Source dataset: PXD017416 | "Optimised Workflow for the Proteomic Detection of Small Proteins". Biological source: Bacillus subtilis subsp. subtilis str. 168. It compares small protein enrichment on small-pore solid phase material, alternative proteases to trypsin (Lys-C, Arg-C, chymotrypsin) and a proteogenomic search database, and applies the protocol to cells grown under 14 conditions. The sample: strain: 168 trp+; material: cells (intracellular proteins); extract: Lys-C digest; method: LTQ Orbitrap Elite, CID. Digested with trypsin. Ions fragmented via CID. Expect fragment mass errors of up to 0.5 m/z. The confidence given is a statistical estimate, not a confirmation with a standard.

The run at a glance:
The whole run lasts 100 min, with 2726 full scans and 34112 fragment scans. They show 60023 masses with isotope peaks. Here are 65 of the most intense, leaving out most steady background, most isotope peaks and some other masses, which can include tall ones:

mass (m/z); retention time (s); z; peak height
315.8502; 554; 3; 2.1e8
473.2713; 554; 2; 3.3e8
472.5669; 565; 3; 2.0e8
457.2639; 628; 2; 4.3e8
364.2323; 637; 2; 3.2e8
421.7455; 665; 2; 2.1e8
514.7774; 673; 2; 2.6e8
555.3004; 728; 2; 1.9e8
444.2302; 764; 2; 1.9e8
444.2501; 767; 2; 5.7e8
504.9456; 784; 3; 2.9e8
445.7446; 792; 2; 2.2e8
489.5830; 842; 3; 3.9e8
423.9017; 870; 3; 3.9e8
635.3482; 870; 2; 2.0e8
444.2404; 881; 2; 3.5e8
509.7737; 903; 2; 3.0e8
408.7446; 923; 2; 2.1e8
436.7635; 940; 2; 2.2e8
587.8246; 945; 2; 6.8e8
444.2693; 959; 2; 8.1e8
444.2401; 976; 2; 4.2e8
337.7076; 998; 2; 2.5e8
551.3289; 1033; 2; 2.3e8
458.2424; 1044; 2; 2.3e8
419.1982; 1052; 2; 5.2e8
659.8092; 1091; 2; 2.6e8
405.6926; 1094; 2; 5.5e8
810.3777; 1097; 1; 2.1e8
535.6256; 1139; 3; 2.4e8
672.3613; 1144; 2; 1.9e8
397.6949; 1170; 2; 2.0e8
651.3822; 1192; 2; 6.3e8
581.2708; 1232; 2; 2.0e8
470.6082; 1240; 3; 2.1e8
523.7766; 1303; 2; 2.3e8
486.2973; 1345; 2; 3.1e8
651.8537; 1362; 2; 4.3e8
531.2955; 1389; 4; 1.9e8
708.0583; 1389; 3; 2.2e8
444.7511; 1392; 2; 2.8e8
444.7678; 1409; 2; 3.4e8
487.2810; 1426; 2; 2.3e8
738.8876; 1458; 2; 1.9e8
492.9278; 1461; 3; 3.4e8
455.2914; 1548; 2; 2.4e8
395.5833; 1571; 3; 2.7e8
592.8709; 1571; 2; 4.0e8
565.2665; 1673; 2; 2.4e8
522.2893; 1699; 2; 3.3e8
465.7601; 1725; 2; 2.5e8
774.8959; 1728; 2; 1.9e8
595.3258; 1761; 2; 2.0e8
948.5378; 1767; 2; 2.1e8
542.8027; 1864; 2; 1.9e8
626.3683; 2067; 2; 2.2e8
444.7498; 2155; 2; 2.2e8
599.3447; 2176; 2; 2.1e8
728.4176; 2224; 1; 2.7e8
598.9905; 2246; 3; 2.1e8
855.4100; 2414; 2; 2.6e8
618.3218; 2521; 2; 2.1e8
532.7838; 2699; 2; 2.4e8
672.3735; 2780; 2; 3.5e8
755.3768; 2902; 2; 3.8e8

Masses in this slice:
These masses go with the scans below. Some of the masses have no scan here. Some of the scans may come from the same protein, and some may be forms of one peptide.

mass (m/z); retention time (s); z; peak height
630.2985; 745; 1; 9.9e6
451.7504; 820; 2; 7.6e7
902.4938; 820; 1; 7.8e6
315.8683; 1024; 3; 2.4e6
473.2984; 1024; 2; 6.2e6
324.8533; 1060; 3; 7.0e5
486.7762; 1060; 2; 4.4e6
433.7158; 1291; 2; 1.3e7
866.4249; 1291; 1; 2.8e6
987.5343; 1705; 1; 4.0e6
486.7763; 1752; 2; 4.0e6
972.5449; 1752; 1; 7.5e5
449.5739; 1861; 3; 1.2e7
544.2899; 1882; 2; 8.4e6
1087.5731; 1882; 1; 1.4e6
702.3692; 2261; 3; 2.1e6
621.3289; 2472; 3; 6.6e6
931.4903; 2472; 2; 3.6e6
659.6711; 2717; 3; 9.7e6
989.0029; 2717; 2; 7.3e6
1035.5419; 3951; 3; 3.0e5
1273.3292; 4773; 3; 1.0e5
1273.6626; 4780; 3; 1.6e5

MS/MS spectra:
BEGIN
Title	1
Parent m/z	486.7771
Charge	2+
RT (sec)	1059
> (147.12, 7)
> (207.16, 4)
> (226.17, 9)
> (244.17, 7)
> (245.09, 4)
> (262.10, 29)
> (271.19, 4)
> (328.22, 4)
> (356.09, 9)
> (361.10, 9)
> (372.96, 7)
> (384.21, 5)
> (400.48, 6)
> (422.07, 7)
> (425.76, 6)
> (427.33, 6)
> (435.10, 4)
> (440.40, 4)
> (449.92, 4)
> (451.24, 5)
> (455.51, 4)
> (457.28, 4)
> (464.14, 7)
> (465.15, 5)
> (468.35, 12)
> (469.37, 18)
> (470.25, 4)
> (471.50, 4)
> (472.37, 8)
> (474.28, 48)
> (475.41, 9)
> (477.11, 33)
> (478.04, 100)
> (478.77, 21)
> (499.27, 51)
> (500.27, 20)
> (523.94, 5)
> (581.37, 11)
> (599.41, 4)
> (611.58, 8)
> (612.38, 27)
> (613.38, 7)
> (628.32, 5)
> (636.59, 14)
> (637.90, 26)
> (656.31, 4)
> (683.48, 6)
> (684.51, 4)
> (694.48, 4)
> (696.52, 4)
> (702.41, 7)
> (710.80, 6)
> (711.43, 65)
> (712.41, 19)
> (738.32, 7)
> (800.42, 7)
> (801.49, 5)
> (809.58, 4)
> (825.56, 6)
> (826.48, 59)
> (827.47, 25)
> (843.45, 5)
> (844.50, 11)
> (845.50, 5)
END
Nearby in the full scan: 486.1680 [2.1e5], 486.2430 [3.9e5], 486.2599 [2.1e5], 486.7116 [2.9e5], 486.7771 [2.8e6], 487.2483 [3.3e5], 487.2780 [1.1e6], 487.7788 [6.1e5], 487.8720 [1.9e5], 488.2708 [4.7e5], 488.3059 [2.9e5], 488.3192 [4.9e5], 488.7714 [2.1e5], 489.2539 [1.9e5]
Suggested sequence: NRLDLVDK [secure]
Protein: Uncharacterized protein YqeY (yqeY, P54464)
What each peak is:
| m/z | ion |
|---|---|
| 478.04 | precursor-H2O++ |
| 711.43 | b6+ |
| 826.48 | b7+ |
| 499.27 | b4+ |
| 474.28 | y4+ |
| 262.10 | y2+ |
| 612.38 | b5+ |
| 827.47 | b7+ isotope |
| 500.27 | b4+ isotope |
| 712.41 | b6+ isotope |
| 475.41 | y4+ isotope |
| 361.10 | y3+ |
| 244.17 | y2-H2O+ |
| 702.41 | y6+ |
| 613.38 | b5+ isotope |
| 147.12 | y1+ |
| 384.21 | b3+ |
| 694.48 | b6-NH3+ |
| 457.28 | y4-NH3+ |
| 271.19 | b2+ |

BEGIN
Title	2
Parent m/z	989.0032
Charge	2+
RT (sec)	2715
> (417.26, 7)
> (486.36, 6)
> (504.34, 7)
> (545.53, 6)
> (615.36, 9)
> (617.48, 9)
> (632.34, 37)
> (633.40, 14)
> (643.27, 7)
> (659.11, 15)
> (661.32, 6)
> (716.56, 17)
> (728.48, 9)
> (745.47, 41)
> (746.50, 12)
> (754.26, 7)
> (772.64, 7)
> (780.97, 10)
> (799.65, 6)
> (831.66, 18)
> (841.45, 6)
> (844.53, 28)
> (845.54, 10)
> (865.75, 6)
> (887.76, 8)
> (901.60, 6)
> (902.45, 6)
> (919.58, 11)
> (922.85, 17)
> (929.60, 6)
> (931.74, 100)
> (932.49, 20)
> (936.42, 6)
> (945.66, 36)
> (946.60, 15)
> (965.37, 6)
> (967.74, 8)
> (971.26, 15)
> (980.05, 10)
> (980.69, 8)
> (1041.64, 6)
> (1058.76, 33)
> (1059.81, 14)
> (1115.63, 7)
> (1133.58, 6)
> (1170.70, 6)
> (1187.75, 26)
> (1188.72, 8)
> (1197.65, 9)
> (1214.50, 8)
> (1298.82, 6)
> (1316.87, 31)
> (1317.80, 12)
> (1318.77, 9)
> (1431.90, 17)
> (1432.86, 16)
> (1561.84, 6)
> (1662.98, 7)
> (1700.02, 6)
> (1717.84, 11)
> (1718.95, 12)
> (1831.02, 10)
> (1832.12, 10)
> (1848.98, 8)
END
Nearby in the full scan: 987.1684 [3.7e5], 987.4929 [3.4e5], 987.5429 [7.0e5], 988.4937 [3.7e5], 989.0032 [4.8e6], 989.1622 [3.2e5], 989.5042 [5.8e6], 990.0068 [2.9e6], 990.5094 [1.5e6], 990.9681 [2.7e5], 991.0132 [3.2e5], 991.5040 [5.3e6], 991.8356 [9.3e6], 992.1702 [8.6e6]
Suggested sequence: DSLTEDEELTVLSRELK [secure]
Protein: Uncharacterized protein YqeY (yqeY, P54464)
What each peak is:
| m/z | ion |
|---|---|
| 931.74 | y16++ |
| 745.47 | y6+ |
| 632.34 | y5+ |
| 945.66 | y8+ |
| 1058.76 | y9+ |
| 1316.87 | y11+ |
| 844.53 | y7+ |
| 1187.75 | y10+ |
| 831.66 | y14++ |
| 716.56 | y12++ |
| 1431.90 | y12+ |
| 922.85 | y16-H2O++ |
| 946.60 | y8+ isotope |
| 659.11 | y11++ |
| 1059.81 | y9+ isotope |
| 746.50 | y6+ isotope |
| 1317.80 | y11+ isotope |
| 1718.95 | b15+ isotope |
| 919.58 | b8+ |
| 1717.84 | b15+ |
| 1832.12 | b16+ isotope |
| 1831.02 | b16+ |
| 780.97 | y13++ |
| 845.54 | y7+ isotope |
| 980.05 | precursor-H2O++ |
| 728.48 | y6-NH3+ |
| 615.36 | y5-NH3+ |
| 1214.50 | b11-H2O+ |
| 1188.72 | y10+ isotope |
| 643.27 | b6-H2O+ |
| 1115.63 | b10-H2O+ |
| 417.26 | b4+ |
| 901.60 | b8-H2O+ |
| 1133.58 | b10+ |
| 1170.70 | y10-NH3+ |
| 1298.82 | y11-H2O+ |
| 1041.64 | y9-NH3+ |
| 1700.02 | b15-H2O+ |
| 661.32 | b6+ |
| 545.53 | y4+ |

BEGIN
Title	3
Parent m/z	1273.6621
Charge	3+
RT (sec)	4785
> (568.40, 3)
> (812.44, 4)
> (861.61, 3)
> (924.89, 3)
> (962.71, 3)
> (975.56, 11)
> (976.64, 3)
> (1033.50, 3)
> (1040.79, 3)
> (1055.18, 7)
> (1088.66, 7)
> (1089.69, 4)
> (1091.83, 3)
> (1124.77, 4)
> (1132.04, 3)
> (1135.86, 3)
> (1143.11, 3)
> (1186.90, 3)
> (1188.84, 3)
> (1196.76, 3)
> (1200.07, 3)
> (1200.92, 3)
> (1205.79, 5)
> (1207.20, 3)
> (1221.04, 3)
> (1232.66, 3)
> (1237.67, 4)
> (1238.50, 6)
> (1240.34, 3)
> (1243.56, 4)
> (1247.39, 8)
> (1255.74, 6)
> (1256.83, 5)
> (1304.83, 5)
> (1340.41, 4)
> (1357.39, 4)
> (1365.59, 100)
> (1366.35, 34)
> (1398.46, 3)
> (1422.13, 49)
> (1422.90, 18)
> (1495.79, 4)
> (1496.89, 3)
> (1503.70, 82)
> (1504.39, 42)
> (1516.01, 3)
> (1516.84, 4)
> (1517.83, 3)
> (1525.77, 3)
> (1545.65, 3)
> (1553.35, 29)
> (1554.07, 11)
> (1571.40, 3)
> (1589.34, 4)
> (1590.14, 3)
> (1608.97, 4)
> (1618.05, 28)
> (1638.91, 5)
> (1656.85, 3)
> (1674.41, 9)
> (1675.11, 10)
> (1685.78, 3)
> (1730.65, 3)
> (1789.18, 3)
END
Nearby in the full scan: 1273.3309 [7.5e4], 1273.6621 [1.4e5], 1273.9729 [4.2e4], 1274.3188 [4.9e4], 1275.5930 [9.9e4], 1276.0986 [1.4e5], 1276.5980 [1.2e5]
Suggested sequence: ELDILEVYLPEQLSEEELRTIVN[Deamidated]ETIAEVGASSK as its M+1 isotope [uncertain] or ELDILEVYLPEQ[Deamidated]LSEEELRTIVNETIAEVGASSK as its M+1 isotope [outside chance]
Protein: Uncharacterized protein YqeY (yqeY, P54464)
What each peak is for the leading candidate:
| m/z | ion |
|---|---|
| 1365.59 | y25++ |
| 1503.70 | y27++ |
| 1422.13 | y26++ |
| 1553.35 | y28++ |
| 1618.05 | y29++ |
| 975.56 | b8+ |
| 1674.41 | y30++ |
| 812.44 | b7+ |
| 1571.40 | b27++ |
| 1132.04 | y21++ |
| 976.64 | b8+ isotope |
| 861.61 | y9+ |
| 962.71 | y10+ |

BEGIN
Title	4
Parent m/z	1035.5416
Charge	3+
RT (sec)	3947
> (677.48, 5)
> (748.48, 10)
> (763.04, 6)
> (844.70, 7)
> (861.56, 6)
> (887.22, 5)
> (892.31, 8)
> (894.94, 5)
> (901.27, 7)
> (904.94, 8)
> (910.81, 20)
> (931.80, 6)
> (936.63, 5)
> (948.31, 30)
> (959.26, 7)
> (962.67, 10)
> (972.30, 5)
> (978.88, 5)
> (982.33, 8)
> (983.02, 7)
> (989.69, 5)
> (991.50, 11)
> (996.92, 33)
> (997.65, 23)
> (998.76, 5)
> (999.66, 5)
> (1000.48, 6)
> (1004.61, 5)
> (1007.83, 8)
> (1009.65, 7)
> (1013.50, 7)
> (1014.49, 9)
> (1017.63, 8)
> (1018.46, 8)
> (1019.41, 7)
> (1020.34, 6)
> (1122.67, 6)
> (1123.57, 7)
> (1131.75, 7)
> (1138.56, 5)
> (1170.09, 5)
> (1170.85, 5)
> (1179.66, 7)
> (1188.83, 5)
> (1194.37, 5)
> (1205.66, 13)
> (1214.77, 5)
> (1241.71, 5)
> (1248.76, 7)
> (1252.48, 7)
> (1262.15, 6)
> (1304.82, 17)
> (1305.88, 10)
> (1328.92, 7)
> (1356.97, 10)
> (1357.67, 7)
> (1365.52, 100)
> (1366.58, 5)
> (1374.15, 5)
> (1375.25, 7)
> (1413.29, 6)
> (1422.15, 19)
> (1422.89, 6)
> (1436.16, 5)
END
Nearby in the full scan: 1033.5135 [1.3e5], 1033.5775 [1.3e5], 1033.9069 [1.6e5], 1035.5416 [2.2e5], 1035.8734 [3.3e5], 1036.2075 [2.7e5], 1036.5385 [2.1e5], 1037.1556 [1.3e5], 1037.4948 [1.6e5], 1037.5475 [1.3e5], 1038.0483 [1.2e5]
Suggested sequence: VYLPEQLSEEELRTIVNETIAEVGASSK [secure]
Protein: Uncharacterized protein YqeY (yqeY, P54464)
What each peak is:
| m/z | ion |
|---|---|
| 1365.52 | y25++ |
| 996.92 | y27-H2O+++ |
| 948.31 | y26+++ |
| 910.81 | y25+++ |
| 1422.15 | y26++ |
| 1304.82 | y13+ |
| 1205.66 | y12+ |
| 748.48 | y8+ |
| 962.67 | y10+ |
| 1305.88 | y13+ isotope |
| 1131.75 | y21++ |
| 1252.48 | y23++ |
| 901.27 | b15++ |
| 959.26 | y18++ |
| 1328.92 | b23++ |
| 861.56 | y9+ |
| 1214.77 | b21++ |
| 677.48 | y7+ |

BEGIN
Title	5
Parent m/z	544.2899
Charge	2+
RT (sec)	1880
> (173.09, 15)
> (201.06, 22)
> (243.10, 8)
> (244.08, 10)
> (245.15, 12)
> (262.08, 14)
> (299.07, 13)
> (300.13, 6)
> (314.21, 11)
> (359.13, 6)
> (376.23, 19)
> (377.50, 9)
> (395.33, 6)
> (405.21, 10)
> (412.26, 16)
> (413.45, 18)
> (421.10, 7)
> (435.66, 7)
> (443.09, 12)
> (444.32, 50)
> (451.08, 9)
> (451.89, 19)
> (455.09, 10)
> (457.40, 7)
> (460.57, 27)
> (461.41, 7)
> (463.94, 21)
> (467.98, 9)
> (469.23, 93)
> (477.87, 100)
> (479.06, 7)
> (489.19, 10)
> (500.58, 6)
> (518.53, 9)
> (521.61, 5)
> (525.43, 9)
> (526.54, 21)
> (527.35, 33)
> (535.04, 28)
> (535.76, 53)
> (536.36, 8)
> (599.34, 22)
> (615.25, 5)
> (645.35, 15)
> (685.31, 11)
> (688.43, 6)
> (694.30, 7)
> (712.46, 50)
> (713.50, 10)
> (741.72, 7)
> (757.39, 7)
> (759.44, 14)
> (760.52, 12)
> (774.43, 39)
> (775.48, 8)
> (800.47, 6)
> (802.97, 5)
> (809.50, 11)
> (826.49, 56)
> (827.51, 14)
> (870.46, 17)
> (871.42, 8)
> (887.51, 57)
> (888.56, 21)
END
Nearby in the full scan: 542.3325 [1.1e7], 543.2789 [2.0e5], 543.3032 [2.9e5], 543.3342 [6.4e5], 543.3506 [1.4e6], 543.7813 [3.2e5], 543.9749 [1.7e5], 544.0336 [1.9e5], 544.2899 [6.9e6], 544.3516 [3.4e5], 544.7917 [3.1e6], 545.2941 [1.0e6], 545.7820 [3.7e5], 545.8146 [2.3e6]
Suggested sequence: SLLERLNQD [secure]
Protein: Uncharacterized protein YqeY (yqeY, P54464)
What each peak is:
| m/z | ion |
|---|---|
| 477.87 | b8++ |
| 887.51 | y7+ |
| 826.49 | b7+ |
| 535.76 | precursor-H2O++ |
| 444.32 | y7++ |
| 712.46 | b6+ |
| 774.43 | y6+ |
| 599.34 | b5+ |
| 201.06 | b2+ |
| 888.56 | y7+ isotope |
| 376.23 | y3+ |
| 870.46 | y7-NH3+ |
| 173.09 | a2+ |
| 645.35 | y5+ |
| 827.51 | b7+ isotope |
| 262.08 | y2+ |
| 245.15 | y2-NH3+ |
| 809.50 | b7-NH3+ |
| 314.21 | b3+ |
| 244.08 | y2-H2O+ |
| 713.50 | b6+ isotope |
| 489.19 | y4+ |
| 775.48 | y6+ isotope |
| 871.42 | y7-NH3+ isotope |
| 694.30 | b6-H2O+ |
| 757.39 | y6-NH3+ |
| 359.13 | y3-NH3+ |

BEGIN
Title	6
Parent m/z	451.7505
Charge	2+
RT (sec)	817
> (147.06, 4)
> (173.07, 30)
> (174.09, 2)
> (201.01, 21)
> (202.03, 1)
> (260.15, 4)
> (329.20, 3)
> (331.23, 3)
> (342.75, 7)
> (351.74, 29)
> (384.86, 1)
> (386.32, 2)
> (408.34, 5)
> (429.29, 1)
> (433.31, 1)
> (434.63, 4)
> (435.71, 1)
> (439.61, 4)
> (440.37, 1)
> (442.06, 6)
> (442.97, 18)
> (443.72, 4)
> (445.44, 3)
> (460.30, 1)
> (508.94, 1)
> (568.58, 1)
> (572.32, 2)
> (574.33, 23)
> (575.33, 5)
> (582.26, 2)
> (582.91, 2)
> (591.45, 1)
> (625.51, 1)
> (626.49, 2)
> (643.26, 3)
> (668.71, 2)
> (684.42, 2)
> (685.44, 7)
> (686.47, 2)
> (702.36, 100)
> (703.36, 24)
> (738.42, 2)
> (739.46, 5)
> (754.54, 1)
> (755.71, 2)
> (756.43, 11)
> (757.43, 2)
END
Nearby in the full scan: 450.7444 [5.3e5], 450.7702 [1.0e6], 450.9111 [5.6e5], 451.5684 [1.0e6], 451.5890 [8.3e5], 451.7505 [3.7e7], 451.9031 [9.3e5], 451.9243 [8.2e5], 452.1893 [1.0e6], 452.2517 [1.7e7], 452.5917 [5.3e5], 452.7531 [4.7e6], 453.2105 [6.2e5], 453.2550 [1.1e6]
Suggested sequence: SLQNEAIK [secure]
Protein: Uncharacterized protein YqeY (yqeY, P54464)
What each peak is:
| m/z | ion |
|---|---|
| 702.36 | y6+ |
| 173.07 | a2+ |
| 351.74 | y6++ |
| 703.36 | y6+ isotope |
| 574.33 | y5+ |
| 201.01 | b2+ |
| 442.97 | precursor-H2O++ |
| 756.43 | b7+ |
| 685.44 | y6-NH3+ |
| 739.46 | b7-NH3+ |
| 575.33 | y5+ isotope |
| 408.34 | y7++ |
| 147.06 | y1+ |
| 260.15 | y2+ |
| 329.20 | b3+ |
| 643.26 | b6+ |
| 331.23 | y3+ |
| 738.42 | b7-H2O+ |
| 684.42 | y6-H2O+ |
| 757.43 | b7+ isotope |
| 686.47 | y6-NH3+ isotope |

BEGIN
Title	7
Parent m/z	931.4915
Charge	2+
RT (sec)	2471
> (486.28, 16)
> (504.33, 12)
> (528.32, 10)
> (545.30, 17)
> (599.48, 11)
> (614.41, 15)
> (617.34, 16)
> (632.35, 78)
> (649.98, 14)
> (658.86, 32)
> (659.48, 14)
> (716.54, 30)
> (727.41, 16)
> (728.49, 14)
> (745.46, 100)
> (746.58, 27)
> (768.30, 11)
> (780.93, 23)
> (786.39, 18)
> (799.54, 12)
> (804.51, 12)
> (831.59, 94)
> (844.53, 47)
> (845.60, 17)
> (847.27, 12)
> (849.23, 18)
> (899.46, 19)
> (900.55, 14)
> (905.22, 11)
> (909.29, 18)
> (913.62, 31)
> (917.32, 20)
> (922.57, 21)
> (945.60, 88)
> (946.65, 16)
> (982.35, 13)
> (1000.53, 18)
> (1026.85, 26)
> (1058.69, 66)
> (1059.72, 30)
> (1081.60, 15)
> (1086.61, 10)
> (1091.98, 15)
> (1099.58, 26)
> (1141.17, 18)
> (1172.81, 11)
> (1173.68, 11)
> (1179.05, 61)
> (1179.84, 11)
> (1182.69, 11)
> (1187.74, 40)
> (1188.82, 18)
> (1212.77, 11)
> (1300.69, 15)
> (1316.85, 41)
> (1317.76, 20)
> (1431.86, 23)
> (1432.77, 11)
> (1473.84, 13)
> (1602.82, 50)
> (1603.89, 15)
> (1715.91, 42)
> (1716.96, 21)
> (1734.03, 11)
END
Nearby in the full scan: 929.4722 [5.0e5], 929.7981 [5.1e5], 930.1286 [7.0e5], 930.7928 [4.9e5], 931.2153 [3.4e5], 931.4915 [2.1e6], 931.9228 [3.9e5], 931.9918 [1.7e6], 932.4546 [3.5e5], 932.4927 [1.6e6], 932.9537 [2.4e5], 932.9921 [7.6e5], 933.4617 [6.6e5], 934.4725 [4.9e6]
Against scan 2, this peptide measures about 115.02 Da lighter. Shared peaks include scan 2's y9+, y10+, y11+, y11++, y12+, y12++, y13++ and y14++. Shifted by that mass: scan 2's b15+ to 1602.82 (b14+ here), b16+ to 1715.91 (b15+ here).
Suggested sequence: SLTEDEELTVLSRELK [secure]
Protein: Uncharacterized protein YqeY (yqeY, P54464)
What each peak is:
| m/z | ion |
|---|---|
| 745.46 | y6+ |
| 831.59 | y14++ |
| 945.60 | y8+ |
| 632.35 | y5+ |
| 1058.69 | y9+ |
| 1602.82 | b14+ |
| 844.53 | y7+ |
| 1715.91 | b15+ |
| 1316.85 | y11+ |
| 1187.74 | y10+ |
| 658.86 | y11++ |
| 1059.72 | y9+ isotope |
| 716.54 | y12++ |
| 746.58 | y6+ isotope |
| 1099.58 | b10-H2O+ |
| 780.93 | y13++ |
| 1431.86 | y12+ |
| 1716.96 | b15+ isotope |
| 922.57 | precursor-H2O++ |
| 917.32 | b8+ |
| 899.46 | b8-H2O+ |
| 1000.53 | b9-H2O+ |
| 786.39 | b7-H2O+ |
| 1188.82 | y10+ isotope |
| 545.30 | y4+ |
| 845.60 | y7+ isotope |
| 946.65 | y8+ isotope |
| 614.41 | y5-H2O+ |
| 1603.89 | b14+ isotope |
| 1473.84 | b13+ |
| 1432.77 | y12+ isotope |
| 528.32 | y4-NH3+ or b5-H2O+ |

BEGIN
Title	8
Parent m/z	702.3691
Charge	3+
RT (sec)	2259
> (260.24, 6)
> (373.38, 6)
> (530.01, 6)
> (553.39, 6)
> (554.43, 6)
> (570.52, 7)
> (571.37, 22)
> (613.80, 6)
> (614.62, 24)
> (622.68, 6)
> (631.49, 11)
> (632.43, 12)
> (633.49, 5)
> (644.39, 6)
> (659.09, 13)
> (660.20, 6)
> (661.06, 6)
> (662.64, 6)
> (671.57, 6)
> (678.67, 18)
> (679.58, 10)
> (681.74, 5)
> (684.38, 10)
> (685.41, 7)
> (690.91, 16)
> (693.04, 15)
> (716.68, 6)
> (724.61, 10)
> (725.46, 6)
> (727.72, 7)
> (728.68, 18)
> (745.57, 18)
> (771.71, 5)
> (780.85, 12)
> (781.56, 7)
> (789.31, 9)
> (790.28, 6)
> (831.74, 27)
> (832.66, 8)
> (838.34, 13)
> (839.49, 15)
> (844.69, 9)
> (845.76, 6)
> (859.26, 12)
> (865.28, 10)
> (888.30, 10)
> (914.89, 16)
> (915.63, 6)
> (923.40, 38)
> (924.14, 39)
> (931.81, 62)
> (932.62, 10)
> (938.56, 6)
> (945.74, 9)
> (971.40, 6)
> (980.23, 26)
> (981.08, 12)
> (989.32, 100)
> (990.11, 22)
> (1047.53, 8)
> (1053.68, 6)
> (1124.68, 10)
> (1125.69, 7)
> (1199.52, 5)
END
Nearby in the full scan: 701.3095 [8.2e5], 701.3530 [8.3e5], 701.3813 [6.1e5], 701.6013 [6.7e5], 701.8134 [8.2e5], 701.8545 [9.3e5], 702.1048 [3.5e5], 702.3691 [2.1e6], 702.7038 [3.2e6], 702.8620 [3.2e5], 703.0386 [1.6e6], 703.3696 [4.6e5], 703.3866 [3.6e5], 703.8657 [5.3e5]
Against scan 2, this peptide measures about 128.09 Da heavier. The peaks in common include scan 2's y5+, y6+, y7+, y8+, y11++, y12++, y14++ and y16++. Moved by the same mass: that scan's b6+ to 789.31 (b7+ here), b8+ to 1047.53 (b9+ here).
Suggested sequence: KDSLTEDEELTVLSRELK [secure]
Protein: Uncharacterized protein YqeY (yqeY, P54464)
What each peak is:
| m/z | ion |
|---|---|
| 989.32 | y17++ |
| 931.81 | y16++ |
| 923.40 | b16++ |
| 831.74 | y14++ |
| 980.23 | b17++ or y17-H2O++ |
| 745.57 | y6+ |
| 659.09 | y11++ |
| 859.26 | b15++ |
| 632.43 | y5+ |
| 780.85 | b14++ or y13++ |
| 631.49 | b11++ |
| 888.30 | y15++ |
| 945.74 | y8+ |
| 789.31 | b7+ |
| 844.69 | y7+ |
| 1047.53 | b9+ |
| 530.01 | y9++ |
| 373.38 | y6++ |
| 716.68 | y12++ |
| 260.24 | y2+ |
| 790.28 | b7+ isotope |
| 845.76 | y7+ isotope |
| 633.49 | y5+ isotope |

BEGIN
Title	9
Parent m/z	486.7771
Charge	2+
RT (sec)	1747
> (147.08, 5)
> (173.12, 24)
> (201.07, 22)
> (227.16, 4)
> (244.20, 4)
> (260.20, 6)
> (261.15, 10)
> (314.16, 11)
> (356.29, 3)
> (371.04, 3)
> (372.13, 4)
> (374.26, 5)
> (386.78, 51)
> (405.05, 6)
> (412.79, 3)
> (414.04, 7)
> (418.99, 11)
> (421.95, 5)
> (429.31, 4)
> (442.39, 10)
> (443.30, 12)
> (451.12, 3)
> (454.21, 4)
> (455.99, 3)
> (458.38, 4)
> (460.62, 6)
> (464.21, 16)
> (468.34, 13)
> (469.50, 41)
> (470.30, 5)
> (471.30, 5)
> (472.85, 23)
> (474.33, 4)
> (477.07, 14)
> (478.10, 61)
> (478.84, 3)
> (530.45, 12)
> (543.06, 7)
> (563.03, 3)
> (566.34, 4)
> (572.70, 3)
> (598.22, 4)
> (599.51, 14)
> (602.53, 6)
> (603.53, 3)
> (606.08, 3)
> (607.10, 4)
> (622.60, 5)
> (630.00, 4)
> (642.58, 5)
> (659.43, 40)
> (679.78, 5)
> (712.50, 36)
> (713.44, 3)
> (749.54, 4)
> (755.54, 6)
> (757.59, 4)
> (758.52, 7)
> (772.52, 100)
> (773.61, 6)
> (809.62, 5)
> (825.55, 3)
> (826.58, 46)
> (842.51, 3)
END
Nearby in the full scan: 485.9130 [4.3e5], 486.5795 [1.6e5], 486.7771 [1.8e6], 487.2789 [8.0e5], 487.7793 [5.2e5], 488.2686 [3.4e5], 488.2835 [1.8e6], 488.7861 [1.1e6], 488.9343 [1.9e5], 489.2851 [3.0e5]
Relative to scan 5, the neutral mass is about 115.03 Da lighter. Recurring here: that scan's b2+, b3+, b5+, b6+ and b7+. Shifted by that mass: that scan's y2+ to 147.08 (y1+ here), y3+ to 261.15 (y2+ here), y4+ to 374.26 (y3+ here), y5+ to 530.45 (y4+ here), y6+ to 659.43 (y5+ here).
Suggested sequence: SLLERLNQ [secure]
Protein: Uncharacterized protein YqeY (yqeY, P54464)
What each peak is:
| m/z | ion |
|---|---|
| 772.52 | y6+ |
| 478.10 | precursor-H2O++ |
| 386.78 | y6++ |
| 826.58 | b7+ |
| 659.43 | y5+ |
| 712.50 | b6+ |
| 173.12 | a2+ |
| 201.07 | b2+ |
| 599.51 | b5+ |
| 530.45 | y4+ |
| 443.30 | b4+ |
| 314.16 | b3+ |
| 261.15 | y2+ |
| 755.54 | y6-NH3+ |
| 773.61 | y6+ isotope |
| 374.26 | y3+ |
| 147.08 | y1+ |
| 244.20 | y2-NH3+ |
| 713.44 | b6+ isotope |
| 356.29 | y3-H2O+ |

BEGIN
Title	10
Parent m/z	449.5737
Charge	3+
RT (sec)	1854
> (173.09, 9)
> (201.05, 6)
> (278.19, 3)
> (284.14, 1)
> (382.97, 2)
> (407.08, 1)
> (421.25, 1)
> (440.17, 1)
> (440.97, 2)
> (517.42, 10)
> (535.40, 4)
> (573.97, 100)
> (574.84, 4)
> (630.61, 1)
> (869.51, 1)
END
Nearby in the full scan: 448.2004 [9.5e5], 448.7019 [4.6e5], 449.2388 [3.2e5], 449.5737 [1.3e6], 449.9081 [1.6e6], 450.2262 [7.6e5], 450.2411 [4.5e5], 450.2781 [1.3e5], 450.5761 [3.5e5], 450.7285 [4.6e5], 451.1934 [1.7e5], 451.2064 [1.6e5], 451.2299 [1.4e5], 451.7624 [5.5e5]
Suggested sequence: SLLERLNQDMK [probable]
Protein: Uncharacterized protein YqeY (yqeY, P54464)
What each peak is:
| m/z | ion |
|---|---|
| 573.97 | y9++ |
| 517.42 | y8++ |
| 173.09 | a2+ |
| 201.05 | b2+ |
| 535.40 | b9++ |
| 278.19 | y2+ |

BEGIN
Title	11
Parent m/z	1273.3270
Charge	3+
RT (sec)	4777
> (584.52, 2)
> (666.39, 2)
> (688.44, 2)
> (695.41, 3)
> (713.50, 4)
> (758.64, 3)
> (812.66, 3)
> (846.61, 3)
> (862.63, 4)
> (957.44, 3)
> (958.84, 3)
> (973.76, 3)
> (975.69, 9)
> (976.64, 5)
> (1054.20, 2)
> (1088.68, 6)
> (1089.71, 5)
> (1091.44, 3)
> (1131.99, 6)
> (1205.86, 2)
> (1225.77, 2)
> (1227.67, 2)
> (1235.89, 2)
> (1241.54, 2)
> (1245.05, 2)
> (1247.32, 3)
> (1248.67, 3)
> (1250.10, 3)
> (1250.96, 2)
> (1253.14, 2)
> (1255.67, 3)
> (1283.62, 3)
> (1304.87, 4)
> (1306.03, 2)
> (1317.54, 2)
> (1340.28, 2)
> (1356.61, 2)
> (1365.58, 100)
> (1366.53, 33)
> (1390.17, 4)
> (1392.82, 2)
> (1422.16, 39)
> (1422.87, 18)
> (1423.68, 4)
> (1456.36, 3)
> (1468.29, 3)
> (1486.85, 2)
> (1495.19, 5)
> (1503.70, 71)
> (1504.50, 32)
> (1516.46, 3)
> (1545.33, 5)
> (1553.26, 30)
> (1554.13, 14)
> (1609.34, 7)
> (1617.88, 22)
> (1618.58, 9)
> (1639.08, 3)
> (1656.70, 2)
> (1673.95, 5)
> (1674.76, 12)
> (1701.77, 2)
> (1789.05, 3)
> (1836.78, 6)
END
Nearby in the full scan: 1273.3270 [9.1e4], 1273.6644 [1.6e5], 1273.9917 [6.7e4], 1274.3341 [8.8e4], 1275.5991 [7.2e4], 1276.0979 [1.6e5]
Suggested sequence: ELDILEVYLPEQLSEEELRTIVN[Deamidated]ETIAEVGASSK [outside chance] or ELDILEVYLPEQ[Deamidated]LSEEELRTIVNETIAEVGASSK [outside chance] or ELDILEVYLPEQLSEEELRTIVNETIAEVGASSK as its M+1 isotope [outside chance]
Protein: Uncharacterized protein YqeY (yqeY, P54464), if the peptide is right
What each peak is for the leading candidate:
| m/z | ion |
|---|---|
| 1365.58 | y25++ |
| 1503.70 | y27++ |
| 1422.16 | y26++ |
| 1553.26 | y28++ |
| 1617.88 | y29++ |
| 1674.76 | y30++ |
| 975.69 | b8+ |
| 976.64 | b8+ isotope |
| 713.50 | b6+ |
| 812.66 | b7+ |
| 1789.05 | y17+ |
| 695.41 | b6-H2O+ |
| 584.52 | b5+ |
| 1317.54 | y24++ |

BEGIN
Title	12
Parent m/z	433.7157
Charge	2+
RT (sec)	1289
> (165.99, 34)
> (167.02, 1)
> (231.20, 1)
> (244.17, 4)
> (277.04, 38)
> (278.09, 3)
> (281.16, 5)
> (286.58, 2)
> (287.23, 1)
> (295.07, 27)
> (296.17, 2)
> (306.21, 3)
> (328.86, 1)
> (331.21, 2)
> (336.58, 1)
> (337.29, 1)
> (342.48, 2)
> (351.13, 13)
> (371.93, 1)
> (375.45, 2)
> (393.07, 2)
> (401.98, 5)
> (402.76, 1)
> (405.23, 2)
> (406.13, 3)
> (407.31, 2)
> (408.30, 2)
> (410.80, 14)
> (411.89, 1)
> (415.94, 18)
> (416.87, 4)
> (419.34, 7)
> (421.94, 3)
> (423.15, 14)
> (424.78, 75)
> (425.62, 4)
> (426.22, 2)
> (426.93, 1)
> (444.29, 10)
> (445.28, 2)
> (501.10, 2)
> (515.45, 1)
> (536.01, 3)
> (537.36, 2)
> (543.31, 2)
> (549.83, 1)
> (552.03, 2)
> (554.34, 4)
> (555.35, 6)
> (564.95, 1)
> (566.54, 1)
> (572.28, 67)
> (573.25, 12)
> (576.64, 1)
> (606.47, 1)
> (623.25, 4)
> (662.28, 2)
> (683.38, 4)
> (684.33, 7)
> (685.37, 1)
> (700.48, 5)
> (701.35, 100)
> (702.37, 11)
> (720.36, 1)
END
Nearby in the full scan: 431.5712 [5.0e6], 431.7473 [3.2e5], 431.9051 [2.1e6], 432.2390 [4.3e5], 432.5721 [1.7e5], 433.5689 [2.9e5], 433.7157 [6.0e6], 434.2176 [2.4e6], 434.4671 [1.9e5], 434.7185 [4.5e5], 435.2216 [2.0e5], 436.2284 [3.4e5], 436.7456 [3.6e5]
Suggested sequence: KDSLQEF [secure]
Protein: Uncharacterized protein YqeY (yqeY, P54464)
What each peak is:
| m/z | ion |
|---|---|
| 701.35 | b6+ |
| 424.78 | precursor-H2O++ |
| 572.28 | b5+ |
| 165.99 | y1+ |
| 295.07 | y2+ |
| 423.15 | y3+ |
| 351.13 | b6++ |
| 573.25 | b5+ isotope |
| 702.37 | b6+ isotope |
| 444.29 | b4+ |
| 684.33 | b6-NH3+ |
| 555.35 | b5-NH3+ |
| 683.38 | b6-H2O+ |
| 554.34 | b5-H2O+ |
| 623.25 | y5+ |
| 244.17 | b2+ |
| 406.13 | y3-NH3+ |
| 426.22 | b4-H2O+ |
| 405.23 | y3-H2O+ |
| 331.21 | b3+ |
| 445.28 | b4+ isotope |
| 685.37 | b6-NH3+ isotope |

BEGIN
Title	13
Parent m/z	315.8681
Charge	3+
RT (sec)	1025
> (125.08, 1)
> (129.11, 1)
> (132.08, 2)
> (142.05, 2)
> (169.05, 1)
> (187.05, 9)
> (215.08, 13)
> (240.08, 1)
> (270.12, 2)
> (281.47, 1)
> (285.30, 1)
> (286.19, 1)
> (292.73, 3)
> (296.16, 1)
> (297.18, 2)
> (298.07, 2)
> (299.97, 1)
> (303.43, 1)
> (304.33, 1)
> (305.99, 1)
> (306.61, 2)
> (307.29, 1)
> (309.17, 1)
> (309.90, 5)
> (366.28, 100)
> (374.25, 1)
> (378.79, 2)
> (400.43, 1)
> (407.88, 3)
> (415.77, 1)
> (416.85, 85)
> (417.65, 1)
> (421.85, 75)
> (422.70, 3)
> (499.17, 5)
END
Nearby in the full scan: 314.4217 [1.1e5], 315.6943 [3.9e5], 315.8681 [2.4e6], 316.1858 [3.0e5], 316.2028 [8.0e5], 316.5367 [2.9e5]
Suggested sequence: LTVVRMVK [secure]
Protein: Uncharacterized protein YqeY (yqeY, P54464)
What each peak is:
| m/z | ion |
|---|---|
| 366.28 | y6++ |
| 416.85 | y7++ |
| 215.08 | b2+ |
| 187.05 | a2+ |
| 407.88 | y7-H2O++ |

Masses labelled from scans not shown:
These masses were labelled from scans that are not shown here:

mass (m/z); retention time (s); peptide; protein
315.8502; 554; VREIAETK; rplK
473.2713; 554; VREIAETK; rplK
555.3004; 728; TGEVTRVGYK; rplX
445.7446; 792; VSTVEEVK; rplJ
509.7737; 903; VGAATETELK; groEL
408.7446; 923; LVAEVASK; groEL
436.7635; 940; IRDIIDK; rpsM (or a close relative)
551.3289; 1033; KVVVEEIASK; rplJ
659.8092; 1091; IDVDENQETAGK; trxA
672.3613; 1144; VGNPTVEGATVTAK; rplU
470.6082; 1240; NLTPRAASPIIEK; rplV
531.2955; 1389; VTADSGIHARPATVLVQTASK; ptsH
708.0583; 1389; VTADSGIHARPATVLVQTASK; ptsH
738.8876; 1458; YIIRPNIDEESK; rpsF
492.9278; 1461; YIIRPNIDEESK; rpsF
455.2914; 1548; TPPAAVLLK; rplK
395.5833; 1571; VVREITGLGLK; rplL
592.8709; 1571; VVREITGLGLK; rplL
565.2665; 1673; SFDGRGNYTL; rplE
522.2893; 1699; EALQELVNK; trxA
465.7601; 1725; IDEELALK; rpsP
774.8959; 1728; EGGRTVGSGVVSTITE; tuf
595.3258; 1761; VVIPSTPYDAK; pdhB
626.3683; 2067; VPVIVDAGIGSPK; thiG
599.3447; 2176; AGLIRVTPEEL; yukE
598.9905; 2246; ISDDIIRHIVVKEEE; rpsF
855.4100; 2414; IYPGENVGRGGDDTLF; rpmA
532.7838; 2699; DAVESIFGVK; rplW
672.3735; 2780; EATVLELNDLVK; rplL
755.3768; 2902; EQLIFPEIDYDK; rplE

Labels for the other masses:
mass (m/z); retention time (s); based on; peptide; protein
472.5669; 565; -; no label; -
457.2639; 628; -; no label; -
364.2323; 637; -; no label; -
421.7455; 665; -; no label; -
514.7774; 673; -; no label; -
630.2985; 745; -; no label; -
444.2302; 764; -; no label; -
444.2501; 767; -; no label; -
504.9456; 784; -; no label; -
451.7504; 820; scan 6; SLQNEAIK; yqeY
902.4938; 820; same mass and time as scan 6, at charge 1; SLQNEAIK; yqeY
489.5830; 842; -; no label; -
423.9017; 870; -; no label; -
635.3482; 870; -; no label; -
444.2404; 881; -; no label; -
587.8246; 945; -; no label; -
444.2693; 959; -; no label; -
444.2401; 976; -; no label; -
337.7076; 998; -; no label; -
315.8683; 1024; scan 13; LTVVRMVK; yqeY
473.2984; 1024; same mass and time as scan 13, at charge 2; LTVVRMVK; yqeY
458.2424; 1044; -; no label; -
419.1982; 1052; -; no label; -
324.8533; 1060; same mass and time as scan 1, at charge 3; NRLDLVDK; yqeY
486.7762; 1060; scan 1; NRLDLVDK; yqeY
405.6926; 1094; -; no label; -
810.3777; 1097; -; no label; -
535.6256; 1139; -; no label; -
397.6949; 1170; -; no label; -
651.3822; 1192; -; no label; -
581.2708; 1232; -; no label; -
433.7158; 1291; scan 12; KDSLQEF; yqeY
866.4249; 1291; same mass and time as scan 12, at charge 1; KDSLQEF; yqeY
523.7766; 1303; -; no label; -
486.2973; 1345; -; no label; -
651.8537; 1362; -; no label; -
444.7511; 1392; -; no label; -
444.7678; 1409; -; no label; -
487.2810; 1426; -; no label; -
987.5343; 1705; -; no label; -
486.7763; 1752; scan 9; SLLERLNQ; yqeY
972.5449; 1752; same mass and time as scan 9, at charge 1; SLLERLNQ; yqeY
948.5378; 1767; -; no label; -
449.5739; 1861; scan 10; SLLERLNQDMK; yqeY
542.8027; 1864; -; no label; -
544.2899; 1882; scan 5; SLLERLNQD; yqeY
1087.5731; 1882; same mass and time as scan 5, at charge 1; SLLERLNQD; yqeY
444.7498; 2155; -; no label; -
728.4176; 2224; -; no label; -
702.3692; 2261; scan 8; KDSLTEDEELTVLSRELK; yqeY
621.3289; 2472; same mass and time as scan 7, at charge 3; SLTEDEELTVLSRELK; yqeY
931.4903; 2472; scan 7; SLTEDEELTVLSRELK; yqeY
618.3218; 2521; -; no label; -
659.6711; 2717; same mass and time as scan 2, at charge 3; DSLTEDEELTVLSRELK; yqeY
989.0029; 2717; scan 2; DSLTEDEELTVLSRELK; yqeY
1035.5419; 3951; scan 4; VYLPEQLSEEELRTIVNETIAEVGASSK; yqeY
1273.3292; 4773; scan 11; ELDILEVYLPEQLSEEELRTIVN[Deamidated]ETIAEVGASSK (only a guess); yqeY, if the peptide is right
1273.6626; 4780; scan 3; ELDILEVYLPEQLSEEELRTIVN[Deamidated]ETIAEVGASSK as its M+1 isotope (uncertain); yqeY

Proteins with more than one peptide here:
- Scans 1, 2, 3, 4, 5, 6, 7, 8, 9, 10, 12 and 13: 12 peptides of Uncharacterized protein YqeY (yqeY, P54464). These scans cover residues 2-12, 23-30, 32-39, 42-59, 62-68, 72-79 and 83-116 of its 148 residues. Scan 11 may belong here too.